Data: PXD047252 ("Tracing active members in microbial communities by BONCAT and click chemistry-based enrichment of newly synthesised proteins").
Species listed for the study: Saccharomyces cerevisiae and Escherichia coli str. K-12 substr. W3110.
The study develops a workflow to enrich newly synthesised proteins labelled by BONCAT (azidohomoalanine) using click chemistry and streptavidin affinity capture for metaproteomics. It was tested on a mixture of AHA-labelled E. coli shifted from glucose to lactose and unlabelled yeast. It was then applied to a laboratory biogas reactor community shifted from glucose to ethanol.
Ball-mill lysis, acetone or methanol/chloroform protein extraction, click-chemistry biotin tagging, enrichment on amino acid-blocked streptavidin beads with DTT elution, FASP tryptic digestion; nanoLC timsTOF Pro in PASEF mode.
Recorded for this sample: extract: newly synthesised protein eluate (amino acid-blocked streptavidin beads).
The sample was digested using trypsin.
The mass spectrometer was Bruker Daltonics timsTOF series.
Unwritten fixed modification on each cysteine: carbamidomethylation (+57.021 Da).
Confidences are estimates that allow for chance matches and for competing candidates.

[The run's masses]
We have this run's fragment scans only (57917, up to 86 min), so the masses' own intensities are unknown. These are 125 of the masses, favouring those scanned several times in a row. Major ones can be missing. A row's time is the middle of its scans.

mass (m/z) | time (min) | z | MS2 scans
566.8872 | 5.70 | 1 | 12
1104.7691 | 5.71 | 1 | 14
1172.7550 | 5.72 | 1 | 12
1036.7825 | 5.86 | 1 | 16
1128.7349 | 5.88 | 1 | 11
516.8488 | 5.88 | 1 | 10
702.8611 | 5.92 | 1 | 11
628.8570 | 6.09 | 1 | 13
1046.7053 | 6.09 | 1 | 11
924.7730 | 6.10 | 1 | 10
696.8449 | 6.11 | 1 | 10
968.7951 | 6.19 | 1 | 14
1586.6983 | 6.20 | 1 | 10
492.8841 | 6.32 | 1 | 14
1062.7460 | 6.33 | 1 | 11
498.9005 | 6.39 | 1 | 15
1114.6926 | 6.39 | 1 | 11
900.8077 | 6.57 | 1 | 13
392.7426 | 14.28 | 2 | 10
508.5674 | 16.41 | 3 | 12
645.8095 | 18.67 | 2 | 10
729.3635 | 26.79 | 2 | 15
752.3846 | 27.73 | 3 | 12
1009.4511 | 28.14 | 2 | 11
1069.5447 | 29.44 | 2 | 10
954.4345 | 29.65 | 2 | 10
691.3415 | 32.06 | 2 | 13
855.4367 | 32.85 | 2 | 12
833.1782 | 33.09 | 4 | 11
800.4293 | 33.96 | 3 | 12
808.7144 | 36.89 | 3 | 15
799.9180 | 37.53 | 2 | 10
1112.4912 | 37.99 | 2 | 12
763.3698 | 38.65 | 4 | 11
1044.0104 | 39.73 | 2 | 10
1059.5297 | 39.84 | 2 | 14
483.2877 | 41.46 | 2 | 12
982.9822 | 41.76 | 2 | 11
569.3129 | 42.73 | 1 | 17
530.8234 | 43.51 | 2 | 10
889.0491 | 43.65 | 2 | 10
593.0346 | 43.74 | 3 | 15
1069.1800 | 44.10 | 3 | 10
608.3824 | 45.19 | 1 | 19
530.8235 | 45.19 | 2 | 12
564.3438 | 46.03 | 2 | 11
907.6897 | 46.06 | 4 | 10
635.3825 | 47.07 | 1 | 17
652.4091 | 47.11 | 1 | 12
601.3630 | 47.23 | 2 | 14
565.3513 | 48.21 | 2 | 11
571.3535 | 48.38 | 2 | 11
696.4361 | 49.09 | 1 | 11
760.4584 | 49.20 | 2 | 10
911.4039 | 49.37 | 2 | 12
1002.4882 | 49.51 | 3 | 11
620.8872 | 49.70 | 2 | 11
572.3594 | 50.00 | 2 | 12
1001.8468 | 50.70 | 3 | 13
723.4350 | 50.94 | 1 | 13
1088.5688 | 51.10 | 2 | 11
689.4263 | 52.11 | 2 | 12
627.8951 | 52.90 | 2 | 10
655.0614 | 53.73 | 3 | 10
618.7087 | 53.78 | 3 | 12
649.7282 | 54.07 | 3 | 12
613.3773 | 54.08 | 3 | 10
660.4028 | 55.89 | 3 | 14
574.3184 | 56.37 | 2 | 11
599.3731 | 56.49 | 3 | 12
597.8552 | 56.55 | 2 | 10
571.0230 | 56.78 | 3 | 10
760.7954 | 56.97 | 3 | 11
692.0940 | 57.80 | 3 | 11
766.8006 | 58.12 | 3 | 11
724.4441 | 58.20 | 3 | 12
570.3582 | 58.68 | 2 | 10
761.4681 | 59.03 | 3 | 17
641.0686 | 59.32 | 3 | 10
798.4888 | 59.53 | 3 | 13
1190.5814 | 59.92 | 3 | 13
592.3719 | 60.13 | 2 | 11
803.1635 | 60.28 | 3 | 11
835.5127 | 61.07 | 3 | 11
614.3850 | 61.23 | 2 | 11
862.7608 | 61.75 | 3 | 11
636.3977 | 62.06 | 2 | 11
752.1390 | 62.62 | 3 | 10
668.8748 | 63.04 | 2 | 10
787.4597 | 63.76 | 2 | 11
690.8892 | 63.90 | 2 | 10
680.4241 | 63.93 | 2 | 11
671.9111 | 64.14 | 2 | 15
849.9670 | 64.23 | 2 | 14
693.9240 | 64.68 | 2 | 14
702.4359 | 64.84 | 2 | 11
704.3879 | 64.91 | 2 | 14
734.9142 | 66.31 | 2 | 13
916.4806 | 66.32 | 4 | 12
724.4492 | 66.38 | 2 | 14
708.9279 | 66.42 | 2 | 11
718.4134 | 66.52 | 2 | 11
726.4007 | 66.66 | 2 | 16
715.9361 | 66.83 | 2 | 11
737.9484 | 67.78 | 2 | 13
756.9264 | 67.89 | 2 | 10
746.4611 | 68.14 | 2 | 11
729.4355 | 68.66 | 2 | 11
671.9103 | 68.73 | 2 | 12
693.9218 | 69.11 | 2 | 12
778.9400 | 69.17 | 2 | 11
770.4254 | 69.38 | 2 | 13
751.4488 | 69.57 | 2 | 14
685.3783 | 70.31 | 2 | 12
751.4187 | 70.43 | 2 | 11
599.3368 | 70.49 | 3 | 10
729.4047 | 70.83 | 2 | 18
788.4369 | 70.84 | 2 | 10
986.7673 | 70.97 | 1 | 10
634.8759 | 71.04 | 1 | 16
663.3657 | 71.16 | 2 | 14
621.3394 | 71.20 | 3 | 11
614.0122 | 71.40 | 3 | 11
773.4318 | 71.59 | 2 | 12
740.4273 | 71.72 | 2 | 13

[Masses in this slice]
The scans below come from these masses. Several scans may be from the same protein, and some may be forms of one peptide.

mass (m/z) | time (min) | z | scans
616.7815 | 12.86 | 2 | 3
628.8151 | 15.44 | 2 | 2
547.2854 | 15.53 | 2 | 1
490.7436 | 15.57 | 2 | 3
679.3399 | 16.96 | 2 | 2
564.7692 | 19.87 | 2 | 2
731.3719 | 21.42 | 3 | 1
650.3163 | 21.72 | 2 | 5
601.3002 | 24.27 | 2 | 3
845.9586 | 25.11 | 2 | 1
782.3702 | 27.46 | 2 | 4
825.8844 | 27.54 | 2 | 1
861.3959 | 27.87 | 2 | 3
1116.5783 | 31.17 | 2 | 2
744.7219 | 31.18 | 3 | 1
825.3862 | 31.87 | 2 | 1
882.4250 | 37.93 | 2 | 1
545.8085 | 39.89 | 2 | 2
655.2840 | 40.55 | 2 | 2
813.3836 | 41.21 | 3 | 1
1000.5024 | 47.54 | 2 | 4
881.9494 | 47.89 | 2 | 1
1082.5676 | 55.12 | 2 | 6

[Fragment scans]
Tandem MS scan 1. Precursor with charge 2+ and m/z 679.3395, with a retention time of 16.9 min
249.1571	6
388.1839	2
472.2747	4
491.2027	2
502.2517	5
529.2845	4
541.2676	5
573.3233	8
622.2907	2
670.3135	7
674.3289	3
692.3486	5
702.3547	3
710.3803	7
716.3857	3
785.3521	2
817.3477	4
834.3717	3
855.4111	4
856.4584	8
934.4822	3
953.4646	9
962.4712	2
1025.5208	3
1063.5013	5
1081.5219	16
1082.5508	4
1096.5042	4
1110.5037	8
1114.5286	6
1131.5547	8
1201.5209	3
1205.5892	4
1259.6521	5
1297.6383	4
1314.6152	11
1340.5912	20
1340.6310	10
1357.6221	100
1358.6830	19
Marked peaks:
ion	m/z
a2	249.1571
b3-NH3	388.1839
y9(2+)	541.2676
y5	573.3233
y6	710.3803
b6	785.3521
y8	953.4646
y9-H2O	1063.5013
y9	1081.5219
b9	1110.5037
First choice: YIQDQHPEVKT
Match confidence: firm

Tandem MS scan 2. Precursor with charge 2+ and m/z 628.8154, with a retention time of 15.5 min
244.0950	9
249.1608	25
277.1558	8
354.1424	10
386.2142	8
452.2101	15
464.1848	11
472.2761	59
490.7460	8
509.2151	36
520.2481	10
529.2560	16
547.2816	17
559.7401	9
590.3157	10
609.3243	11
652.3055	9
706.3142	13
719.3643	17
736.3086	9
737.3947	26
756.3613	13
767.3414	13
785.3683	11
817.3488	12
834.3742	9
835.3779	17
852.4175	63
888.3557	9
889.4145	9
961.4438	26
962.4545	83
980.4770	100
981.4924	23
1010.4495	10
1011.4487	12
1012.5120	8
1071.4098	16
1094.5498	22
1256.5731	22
Compared with scan 1, this peptide measures about 101.05 Da lighter. Recurring here: scan 1's b6. Moved by the same mass, divided by the ion's charge: that scan's y5 to 472.2761 (y4 here), y6 to 609.3243 (y5 here), y8 to 852.4175 (y7 here), y9 to 980.4770 (y8 here), y9(2+) to 490.7460 (y8(2+) here).
Marked peaks:
ion	m/z
a2	249.1608
b2	277.1558
y4	472.2761
y8(2+)	490.7460
b4	520.2481
y9(2+)	547.2816
y5	609.3243
y6	737.3947
b6-H2O	767.3414
b6	785.3683
y7-NH3	835.3779
y7	852.4175
y8-H2O	962.4545
y8	980.4770
b8	1011.4487
First choice: YIQDQHPEVK
Match confidence: firm

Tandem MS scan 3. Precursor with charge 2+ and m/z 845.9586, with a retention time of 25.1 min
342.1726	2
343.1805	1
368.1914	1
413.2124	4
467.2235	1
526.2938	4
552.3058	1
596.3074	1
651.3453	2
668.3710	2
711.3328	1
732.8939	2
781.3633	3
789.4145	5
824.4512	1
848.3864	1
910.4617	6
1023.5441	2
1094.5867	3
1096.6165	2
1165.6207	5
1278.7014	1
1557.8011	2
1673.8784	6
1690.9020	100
Marked peaks:
ion	m/z
b3	342.1726
b4	413.2124
b5	526.2938
y5	596.3074
b7-NH3	651.3453
b7	668.3710
y6	711.3328
y15(2+)	789.4145
y8	910.4617
y9	1023.5441
y10	1094.5867
y11	1165.6207
y12	1278.7014
prec	1690.9020
First choice: LNNALAAIKADGTYQK
Match confidence: firm

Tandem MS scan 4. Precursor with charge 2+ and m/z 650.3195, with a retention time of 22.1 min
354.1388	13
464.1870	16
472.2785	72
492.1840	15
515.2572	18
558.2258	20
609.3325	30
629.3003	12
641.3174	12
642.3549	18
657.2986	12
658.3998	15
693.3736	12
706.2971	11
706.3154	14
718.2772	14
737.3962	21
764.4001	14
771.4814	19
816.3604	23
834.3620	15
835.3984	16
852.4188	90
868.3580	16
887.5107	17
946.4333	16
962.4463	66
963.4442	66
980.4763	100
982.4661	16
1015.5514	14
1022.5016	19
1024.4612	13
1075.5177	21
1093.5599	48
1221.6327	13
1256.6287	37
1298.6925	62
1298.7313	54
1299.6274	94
Relative to scan 2, this peptide measures about 43.01 Da heavier. Shared peaks include scan 2's y4, y5, y6, y7 and y8.
Marked peaks:
ion	m/z
y4	472.2785
y5	609.3325
prec-H2O(2+)	641.3174
y6	737.3962
y7-NH3	835.3984
y7	852.4188
y8-NH3	963.4442
y8	980.4763
y9	1093.5599
prec	1299.6274
First choice: (carb)-YIQDQHPEVK
Match confidence: good

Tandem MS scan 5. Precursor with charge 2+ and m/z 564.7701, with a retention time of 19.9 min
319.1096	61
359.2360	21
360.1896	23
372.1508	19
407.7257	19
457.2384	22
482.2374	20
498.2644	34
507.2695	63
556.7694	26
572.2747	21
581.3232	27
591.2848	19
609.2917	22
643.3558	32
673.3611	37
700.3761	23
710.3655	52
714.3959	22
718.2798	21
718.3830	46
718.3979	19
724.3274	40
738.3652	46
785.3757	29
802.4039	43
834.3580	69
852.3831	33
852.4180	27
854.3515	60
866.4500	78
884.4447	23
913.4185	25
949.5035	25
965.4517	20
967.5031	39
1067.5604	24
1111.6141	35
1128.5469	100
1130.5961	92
Compared with scan 2, the neutral mass is about 128.09 Da lighter. Shifted by that mass: scan 2's y6 to 609.2917 (y5 here), y7 to 724.3274 (y6 here), y8 to 852.3831 (y7 here).
Marked peaks:
ion	m/z
y5-H2O	591.2848
y5	609.2917
y6	724.3274
y7-H2O	834.3580
y7	852.3831
y8	965.4517
First choice: YIQDQHPEV
Match confidence: fair

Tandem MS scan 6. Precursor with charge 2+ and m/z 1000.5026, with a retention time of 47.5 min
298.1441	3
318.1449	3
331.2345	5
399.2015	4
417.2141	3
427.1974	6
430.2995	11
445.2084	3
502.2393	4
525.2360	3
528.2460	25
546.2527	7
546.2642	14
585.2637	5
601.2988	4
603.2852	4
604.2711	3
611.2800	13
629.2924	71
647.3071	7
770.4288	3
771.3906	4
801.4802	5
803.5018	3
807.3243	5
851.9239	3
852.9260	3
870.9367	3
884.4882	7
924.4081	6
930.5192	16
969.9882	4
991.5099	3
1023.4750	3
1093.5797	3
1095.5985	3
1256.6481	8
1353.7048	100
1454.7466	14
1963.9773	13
Marked peaks:
ion	m/z
b3	298.1441
y3	331.2345
a4	417.2141
b4-H2O	427.1974
y4	430.2995
b4	445.2084
TPYY internal	525.2360
b5-H2O	528.2460
b5	546.2527
b6-H2O	629.2924
b6	647.3071
y8	801.4802
y15(2+)	851.9239
y9	930.5192
prec-H2O(2+)	991.5099
y10	1093.5797
y11	1256.6481
y12	1353.7048
y13	1454.7466
First choice: (pyro)-QVSFTTPYYENSAVVIAK
Match confidence: firm

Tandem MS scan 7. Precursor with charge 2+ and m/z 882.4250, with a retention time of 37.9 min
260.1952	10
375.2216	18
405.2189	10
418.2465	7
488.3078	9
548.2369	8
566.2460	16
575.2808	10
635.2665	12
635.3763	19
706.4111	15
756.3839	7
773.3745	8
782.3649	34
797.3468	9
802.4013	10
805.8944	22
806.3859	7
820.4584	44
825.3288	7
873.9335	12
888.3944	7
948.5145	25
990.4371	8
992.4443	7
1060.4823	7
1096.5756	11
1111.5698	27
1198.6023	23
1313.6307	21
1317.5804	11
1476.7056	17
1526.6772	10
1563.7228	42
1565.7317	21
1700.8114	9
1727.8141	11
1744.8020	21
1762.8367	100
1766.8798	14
Marked peaks:
ion	m/z
y2	260.1952
y3	375.2216
y4	488.3078
b5-H2O	548.2369
b5	566.2460
b6-H2O	635.2665
y5	635.3763
y6	706.4111
y13-H2O(2+)	773.3745
y13(2+)	782.3649
y7	820.4584
y8	948.5145
y9	1111.5698
y10	1198.6023
y11	1313.6307
y12	1476.7056
y13	1563.7228
First choice: TVSYDSYQNAFIDLK
Match confidence: firm

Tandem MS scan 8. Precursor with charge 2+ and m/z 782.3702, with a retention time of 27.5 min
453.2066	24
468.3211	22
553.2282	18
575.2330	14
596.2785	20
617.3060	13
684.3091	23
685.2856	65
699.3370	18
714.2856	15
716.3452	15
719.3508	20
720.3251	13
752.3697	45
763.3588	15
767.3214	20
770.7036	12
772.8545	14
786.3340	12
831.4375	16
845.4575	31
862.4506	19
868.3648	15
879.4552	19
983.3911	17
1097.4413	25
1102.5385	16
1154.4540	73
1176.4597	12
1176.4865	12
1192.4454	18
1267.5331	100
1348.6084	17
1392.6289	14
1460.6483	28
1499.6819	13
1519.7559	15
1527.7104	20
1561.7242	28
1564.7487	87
Marked peaks:
ion	m/z
y5	685.2856
b12(2+)	716.3452
y6	786.3340
b8	879.4552
y11	1348.6084
First choice: SKQVSFTTPYYEN
Match confidence: fair

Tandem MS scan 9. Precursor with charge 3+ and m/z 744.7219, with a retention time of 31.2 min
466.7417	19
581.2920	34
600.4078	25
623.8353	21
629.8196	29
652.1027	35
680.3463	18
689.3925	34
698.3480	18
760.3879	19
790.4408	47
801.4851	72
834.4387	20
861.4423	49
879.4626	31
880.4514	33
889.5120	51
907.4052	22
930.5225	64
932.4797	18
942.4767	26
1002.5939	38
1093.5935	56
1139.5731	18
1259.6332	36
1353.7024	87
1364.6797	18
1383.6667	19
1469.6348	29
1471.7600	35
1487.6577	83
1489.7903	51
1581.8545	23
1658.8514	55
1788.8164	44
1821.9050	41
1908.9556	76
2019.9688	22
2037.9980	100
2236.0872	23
Against scan 6, the neutral mass is about 232.15 Da heavier. The peaks in common include scan 6's y8, y9, y10 and y12. Shifted by that mass: that scan's b6 to 879.4626 (b8 here).
Marked peaks:
ion	m/z
y6	600.4078
b7-H2O	760.3879
y8	801.4851
b8-H2O	861.4423
b8	879.4626
y9	930.5225
b17-H2O(2+)	942.4767
y10	1093.5935
b10	1139.5731
y12	1353.7024
First choice: SKQVSFTTPYYENSAVVIAK
Match confidence: good
Probable co-eluting peptide: GETQALVTATLGTAR (2+, m/z 744.90): y7 689.3925, y8 790.4408, y9 889.5120, y10 1002.5939

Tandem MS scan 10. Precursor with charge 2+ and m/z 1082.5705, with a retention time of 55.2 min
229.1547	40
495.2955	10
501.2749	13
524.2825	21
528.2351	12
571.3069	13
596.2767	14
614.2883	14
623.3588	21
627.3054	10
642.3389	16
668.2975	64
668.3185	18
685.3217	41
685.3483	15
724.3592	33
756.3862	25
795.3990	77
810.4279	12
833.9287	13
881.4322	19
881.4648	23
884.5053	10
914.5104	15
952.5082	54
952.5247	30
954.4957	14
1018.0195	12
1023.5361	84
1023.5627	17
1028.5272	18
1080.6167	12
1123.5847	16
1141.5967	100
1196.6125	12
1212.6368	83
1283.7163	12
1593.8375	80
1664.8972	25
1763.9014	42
Marked peaks:
ion	m/z
b8	685.3483
y14-NH3(2+)	795.3990
First choice: LAVGDTAGTYPRSVVMQELR with an M+1 precursor
Match confidence: tentative
Other contenders: EVTALGAAYLAGLAVGFWQNL - speculative
The evidence is split between these peptides.

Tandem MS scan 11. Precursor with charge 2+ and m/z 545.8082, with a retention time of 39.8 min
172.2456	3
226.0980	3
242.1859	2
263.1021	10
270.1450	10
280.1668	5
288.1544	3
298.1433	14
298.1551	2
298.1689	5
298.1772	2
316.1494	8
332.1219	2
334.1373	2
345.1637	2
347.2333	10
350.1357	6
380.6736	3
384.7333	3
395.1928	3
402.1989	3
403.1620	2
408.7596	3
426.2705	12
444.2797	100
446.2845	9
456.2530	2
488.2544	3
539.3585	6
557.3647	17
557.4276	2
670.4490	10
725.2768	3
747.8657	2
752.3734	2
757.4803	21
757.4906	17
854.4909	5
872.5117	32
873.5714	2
Marked peaks:
ion	m/z
y2-H2O	242.1859
FD internal	263.1021
IPS-H2O internal	280.1668
IPS internal	298.1772
DSL internal	316.1494
FDS-H2O internal	332.1219
b3	334.1373
y3	347.2333
FDS internal	350.1357
b4-H2O	403.1620
y4-H2O	426.2705
y4	444.2797
y5-H2O	539.3585
y5	557.3647
y6	670.4490
y7	757.4803
y8-H2O	854.4909
y8	872.5117
First choice: AFDSLIPSLK
Match confidence: firm

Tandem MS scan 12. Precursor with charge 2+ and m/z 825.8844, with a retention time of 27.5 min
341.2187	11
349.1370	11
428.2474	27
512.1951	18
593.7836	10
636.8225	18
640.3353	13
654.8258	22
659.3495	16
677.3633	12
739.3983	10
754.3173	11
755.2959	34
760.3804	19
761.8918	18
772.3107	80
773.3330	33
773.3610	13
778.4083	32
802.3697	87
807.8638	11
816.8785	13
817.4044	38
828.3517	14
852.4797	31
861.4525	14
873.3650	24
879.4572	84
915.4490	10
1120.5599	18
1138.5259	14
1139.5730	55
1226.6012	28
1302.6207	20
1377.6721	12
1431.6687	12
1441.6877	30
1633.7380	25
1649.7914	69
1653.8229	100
Against scan 9, this peptide measures about 581.39 Da lighter. Shared peaks include that scan's b8 and b10. Moved by the same mass: scan 9's y9 to 349.1370 (y3 here), y10 to 512.1951 (y4 here), y12 to 772.3107 (y6 here).
Marked peaks:
ion	m/z
y3	349.1370
y4	512.1951
b6-H2O	659.3495
b6	677.3633
y6-H2O	754.3173
y6-NH3	755.2959
y6	772.3107
b13(2+)	773.3610
b7	778.4083
prec-H2O(2+)	816.8785
b8-H2O	861.4525
y7	873.3650
b8	879.4572
b10	1139.5730
b11	1302.6207
b12	1431.6687
First choice: SKQVSFTTPYYENS
Match confidence: firm

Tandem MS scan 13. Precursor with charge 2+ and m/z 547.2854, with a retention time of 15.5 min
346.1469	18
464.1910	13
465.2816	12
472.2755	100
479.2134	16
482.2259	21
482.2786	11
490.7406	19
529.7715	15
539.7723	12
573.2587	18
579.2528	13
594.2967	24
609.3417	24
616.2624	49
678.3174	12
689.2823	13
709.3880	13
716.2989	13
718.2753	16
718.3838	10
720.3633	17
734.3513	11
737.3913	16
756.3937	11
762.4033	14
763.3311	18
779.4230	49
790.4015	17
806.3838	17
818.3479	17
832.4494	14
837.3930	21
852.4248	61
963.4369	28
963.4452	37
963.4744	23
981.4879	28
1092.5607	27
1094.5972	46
Compared with scan 2, this peptide measures about 163.06 Da lighter. Recurring here: that scan's y4, y6, y7 and y8(2+).
Marked peaks:
ion	m/z
y4	472.2755
y8-NH3(2+)	482.2259
y8(2+)	490.7406
y5	609.3417
y6-NH3	720.3633
y6	737.3913
y7	852.4248
y8-NH3	963.4452
First choice: IQDQHPEVK
Match confidence: firm

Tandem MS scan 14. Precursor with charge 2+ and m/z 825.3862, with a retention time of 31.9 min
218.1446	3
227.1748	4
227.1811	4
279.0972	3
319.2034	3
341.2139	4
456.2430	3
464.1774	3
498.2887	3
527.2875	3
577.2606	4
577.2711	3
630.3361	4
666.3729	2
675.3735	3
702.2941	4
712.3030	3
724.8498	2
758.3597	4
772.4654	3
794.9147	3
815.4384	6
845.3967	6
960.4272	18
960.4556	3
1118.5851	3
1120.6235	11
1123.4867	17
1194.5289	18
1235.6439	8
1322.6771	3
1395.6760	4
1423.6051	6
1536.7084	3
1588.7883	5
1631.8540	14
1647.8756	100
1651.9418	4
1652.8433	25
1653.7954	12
Marked peaks:
ion	m/z
b2	227.1748
y3	319.2034
b3	341.2139
b4	456.2430
NDAY internal	464.1774
b5	527.2875
y12(2+)	712.3030
y6	758.3597
y7	845.3967
y8	960.4272
y9	1123.4867
y10	1194.5289
y12	1423.6051
y13	1536.7084
First choice: LINDAYDSEYFATK
Match confidence: firm

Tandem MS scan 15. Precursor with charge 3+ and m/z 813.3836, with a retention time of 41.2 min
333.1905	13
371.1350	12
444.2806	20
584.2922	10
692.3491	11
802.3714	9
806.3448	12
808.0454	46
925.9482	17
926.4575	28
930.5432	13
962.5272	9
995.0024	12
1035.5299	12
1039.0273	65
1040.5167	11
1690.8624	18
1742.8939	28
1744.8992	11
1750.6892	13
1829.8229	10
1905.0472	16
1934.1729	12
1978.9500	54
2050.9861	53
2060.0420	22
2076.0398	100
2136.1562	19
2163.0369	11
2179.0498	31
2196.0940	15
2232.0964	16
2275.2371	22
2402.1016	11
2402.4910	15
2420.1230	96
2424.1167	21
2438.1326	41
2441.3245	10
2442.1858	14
Marked peaks:
ion	m/z
b3-NH3	371.1350
y4	444.2806
y16(2+)	925.9482
y16(2+) iso1	926.4575
y15	1690.8624
b15-H2O	1750.6892
y18	2050.9861
y19	2179.0498
prec	2438.1326
First choice: QMQAECTFTNHAFDSLIPSLK
Match confidence: good

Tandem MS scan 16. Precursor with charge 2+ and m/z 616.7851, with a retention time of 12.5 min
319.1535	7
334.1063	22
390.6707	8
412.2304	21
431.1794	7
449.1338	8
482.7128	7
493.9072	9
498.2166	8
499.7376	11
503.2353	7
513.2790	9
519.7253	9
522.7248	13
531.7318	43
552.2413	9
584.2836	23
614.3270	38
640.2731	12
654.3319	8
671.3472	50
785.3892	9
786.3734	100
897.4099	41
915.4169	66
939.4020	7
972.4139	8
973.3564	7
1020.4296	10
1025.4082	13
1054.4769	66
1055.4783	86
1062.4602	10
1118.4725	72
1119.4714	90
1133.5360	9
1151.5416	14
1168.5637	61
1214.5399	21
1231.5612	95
Marked peaks:
ion	m/z
GM(ox)E internal	334.1063
y3	412.2304
GM(ox)EN(deam) internal	449.1338
b5-CH4SO	498.2166
y4	513.2790
y9-H2O(2+)	522.7248
y9(2+)	531.7318
y5	614.3270
y6	671.3472
y7	786.3734
y8-H2O	897.4099
y8	915.4169
y10-CH4SO	1055.4783
y9	1062.4602
y10	1119.4714
First choice: IGM(ox)EN(deam)GTTHQK
Match confidence: firm

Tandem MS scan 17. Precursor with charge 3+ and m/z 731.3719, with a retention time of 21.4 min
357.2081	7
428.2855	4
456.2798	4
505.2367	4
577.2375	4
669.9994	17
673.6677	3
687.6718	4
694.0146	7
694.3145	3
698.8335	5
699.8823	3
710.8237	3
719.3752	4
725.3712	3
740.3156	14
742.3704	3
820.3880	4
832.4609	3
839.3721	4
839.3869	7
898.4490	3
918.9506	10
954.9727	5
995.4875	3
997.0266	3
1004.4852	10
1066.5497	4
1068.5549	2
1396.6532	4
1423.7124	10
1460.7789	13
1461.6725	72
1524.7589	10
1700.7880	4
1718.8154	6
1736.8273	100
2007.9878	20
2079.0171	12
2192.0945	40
Marked peaks:
ion	m/z
b4	357.2081
a5	428.2855
b5	456.2798
y18(3+)	669.9994
y12(2+)	698.8335
prec-H2O(3+)	725.3712
y6	740.3156
y14(2+)	820.3880
y7	839.3869
y18-H2O(2+)	995.4875
y18(2+)	1004.4852
y9	1066.5497
y12	1396.6532
y13	1524.7589
y15-H2O	1718.8154
y15	1736.8273
y18	2007.9878
y19	2079.0171
prec	2192.0945
First choice: IATAVPDKNDTVKVYCNAGR
Match confidence: firm

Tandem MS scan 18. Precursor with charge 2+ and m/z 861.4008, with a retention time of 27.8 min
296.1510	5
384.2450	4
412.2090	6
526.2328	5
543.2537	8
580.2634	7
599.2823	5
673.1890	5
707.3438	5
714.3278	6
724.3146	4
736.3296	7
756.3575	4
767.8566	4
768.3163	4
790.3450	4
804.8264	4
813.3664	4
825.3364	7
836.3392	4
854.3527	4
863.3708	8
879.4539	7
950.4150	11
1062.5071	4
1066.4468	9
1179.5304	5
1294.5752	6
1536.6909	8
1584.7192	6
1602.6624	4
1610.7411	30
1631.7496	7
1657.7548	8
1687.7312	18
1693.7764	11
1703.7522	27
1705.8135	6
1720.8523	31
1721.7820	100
Marked peaks:
ion	m/z
b12-H2O(2+)	707.3438
y7-H2O	825.3364
b8	879.4539
First choice: SKQVSFTTPYYENSA
Match confidence: tentative

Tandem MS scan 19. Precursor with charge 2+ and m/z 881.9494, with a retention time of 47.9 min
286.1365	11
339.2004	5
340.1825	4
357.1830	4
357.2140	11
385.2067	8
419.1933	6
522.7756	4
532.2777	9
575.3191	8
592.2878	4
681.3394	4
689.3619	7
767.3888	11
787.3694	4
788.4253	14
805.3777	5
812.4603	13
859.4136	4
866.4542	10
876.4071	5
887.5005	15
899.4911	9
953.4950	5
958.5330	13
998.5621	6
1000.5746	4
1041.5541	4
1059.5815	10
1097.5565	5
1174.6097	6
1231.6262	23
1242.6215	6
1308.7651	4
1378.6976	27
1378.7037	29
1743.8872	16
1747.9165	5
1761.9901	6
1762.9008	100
Marked peaks:
ion	m/z
b3	286.1365
a4	357.2140
b4	385.2067
DGVF internal	419.1933
b5	532.2777
y4	575.3191
y12-NH3(2+)	681.3394
y5	689.3619
b8-H2O	787.3694
y6	788.4253
b8	805.3777
b9	876.4071
y7	887.5005
y8	958.5330
y9	1059.5815
y10	1174.6097
y11	1231.6262
y12	1378.6976
prec	1762.9008
First choice: IDGVFGDTAVVNEWLK
Match confidence: firm

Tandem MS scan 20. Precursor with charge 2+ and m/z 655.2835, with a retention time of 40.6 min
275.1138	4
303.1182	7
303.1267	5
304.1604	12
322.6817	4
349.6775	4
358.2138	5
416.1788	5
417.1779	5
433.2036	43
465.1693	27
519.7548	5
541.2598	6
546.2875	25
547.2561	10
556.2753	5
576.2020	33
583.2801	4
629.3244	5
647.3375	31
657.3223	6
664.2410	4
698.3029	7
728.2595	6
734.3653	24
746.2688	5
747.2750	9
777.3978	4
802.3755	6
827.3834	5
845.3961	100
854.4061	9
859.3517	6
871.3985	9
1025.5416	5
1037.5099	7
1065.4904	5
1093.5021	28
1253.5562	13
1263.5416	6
Marked peaks:
ion	m/z
b4	465.1693
y5	629.3244
y7-H2O	827.3834
y7	845.3961
First choice: DAYDSEYFATK
Match confidence: speculative

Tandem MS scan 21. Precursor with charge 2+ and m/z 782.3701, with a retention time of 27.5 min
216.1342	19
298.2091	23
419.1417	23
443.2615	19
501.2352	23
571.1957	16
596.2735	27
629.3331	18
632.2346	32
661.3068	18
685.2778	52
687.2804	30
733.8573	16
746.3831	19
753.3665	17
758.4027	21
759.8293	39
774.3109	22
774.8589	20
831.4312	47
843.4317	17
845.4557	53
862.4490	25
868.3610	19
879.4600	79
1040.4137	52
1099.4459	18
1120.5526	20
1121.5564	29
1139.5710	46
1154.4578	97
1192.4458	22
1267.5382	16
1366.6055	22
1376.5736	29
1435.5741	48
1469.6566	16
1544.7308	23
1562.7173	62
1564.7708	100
Against scan 12, this peptide measures about 87.03 Da lighter. Recurring here: that scan's b8 and b10. Moved by the same mass: scan 12's y6 to 685.2778 (y5 here).
Marked peaks:
ion	m/z
b2	216.1342
b4	443.2615
y5	685.2778
b8	879.4600
b10-H2O	1121.5564
b10	1139.5710
First choice: SKQVSFTTPYYEN
Match confidence: fair

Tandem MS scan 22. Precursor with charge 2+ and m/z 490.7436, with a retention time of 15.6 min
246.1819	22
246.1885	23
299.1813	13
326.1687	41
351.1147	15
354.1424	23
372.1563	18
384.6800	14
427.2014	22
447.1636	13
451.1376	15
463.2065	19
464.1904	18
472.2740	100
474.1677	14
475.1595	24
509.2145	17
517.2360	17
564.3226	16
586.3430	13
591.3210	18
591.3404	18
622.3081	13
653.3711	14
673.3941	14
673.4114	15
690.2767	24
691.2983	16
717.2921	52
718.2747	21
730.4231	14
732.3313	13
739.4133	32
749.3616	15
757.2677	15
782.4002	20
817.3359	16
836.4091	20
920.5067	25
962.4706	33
Marked peaks: none
First choice: unassigned

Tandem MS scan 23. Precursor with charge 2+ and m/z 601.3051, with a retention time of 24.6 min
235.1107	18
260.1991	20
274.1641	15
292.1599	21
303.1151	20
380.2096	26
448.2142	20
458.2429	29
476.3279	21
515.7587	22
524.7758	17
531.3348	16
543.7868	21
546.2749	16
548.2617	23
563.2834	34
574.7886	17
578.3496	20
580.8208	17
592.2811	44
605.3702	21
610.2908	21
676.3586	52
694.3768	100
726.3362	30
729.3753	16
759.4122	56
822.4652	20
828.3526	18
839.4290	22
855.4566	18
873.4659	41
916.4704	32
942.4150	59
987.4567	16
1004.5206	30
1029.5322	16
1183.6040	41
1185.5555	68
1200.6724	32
Marked peaks:
ion	m/z
y2	260.1991
y9(2+)	543.7868
y6-H2O	676.3586
y6	694.3768
y7	822.4652
b8	942.4150
First choice: DTYKTFADLK
Match confidence: fair

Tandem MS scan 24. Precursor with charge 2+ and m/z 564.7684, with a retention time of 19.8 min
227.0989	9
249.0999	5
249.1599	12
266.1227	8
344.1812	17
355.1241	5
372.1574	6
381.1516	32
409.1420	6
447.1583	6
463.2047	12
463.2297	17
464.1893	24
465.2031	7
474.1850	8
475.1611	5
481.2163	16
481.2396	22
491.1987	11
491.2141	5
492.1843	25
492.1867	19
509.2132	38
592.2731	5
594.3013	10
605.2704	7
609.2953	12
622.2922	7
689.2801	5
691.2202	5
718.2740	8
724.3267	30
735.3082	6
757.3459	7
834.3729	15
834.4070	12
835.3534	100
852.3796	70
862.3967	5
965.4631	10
Relative to scan 2, this peptide measures about 128.09 Da lighter. Shifted by that mass: scan 2's y4 to 344.1812 (y3 here), y5 to 481.2396 (y4 here), y6 to 609.2953 (y5 here), y7 to 724.3267 (y6 here), y8 to 852.3796 (y7 here).
Marked peaks:
ion	m/z
a2	249.1599
QH internal	266.1227
y3	344.1812
DQH internal	381.1516
y4-H2O	463.2297
y4	481.2396
y5-NH3	592.2731
y5	609.2953
y6	724.3267
y7-H2O	834.3729
y7-NH3	835.3534
y7	852.3796
y8	965.4631
First choice: YIQDQHPEV
Match confidence: firm

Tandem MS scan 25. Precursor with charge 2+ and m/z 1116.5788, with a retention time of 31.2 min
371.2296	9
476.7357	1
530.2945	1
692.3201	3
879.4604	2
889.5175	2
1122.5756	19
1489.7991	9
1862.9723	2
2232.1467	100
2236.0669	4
Marked peaks:
ion	m/z
b5	530.2945
b8	879.4604
prec	2232.1467
First choice: SKQVSFTTPYYENSAVVIAK
Match confidence: tentative

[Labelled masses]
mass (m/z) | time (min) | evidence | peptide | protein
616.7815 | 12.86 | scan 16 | IGM(ox)EN(deam)GTTHQK | artJ
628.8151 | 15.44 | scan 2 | YIQDQHPEVK | artJ
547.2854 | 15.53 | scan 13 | IQDQHPEVK | artJ
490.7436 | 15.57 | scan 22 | unlabelled | -
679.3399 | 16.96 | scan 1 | YIQDQHPEVKT | artJ
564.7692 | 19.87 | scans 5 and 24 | YIQDQHPEV | artJ
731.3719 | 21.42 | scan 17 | IATAVPDKNDTVKVYCNAGR | pspE
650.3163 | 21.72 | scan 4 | (carb)-YIQDQHPEVK | artJ
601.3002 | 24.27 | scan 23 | DTYKTFADLK (uncertain) | artJ, if the peptide is right
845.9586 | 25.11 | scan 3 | LNNALAAIKADGTYQK | artJ
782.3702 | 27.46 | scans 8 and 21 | SKQVSFTTPYYEN (uncertain) | artJ, if the peptide is right
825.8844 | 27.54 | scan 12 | SKQVSFTTPYYENS | artJ
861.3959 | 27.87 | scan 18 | SKQVSFTTPYYENSA (uncertain) | artJ, if the peptide is right
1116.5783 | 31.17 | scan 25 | SKQVSFTTPYYENSAVVIAK (uncertain) | artJ, if the peptide is right
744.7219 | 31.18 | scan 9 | SKQVSFTTPYYENSAVVIAK | artJ
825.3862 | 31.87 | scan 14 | LINDAYDSEYFATK | glpK
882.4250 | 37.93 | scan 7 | TVSYDSYQNAFIDLK | artJ
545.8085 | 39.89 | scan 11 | AFDSLIPSLK | artJ (or a close relative)
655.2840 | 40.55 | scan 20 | DAYDSEYFATK (only a guess) | glpK, if the peptide is right
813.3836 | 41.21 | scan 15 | QMQAECTFTNHAFDSLIPSLK | artJ
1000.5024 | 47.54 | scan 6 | (pyro)-QVSFTTPYYENSAVVIAK | artJ
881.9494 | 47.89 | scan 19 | IDGVFGDTAVVNEWLK | artJ
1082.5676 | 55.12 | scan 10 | LAVGDTAGTYPRSVVMQELR with an M+1 precursor (uncertain) | -

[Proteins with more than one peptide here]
- Scans 1, 2, 3, 4, 6, 7, 9, 11, 12, 13, 15, 16, 19 and 24: 13 peptides of ABC transporter arginine-binding protein 1 (artJ, P30860). These scans cover residues 57-77, 95-114, 129-164, 168-183 and 220-235 of its 243 residues. 1 of the peptides could also come from a close relative. Scans 5, 8, 18, 21, 23 and 25 may belong here too.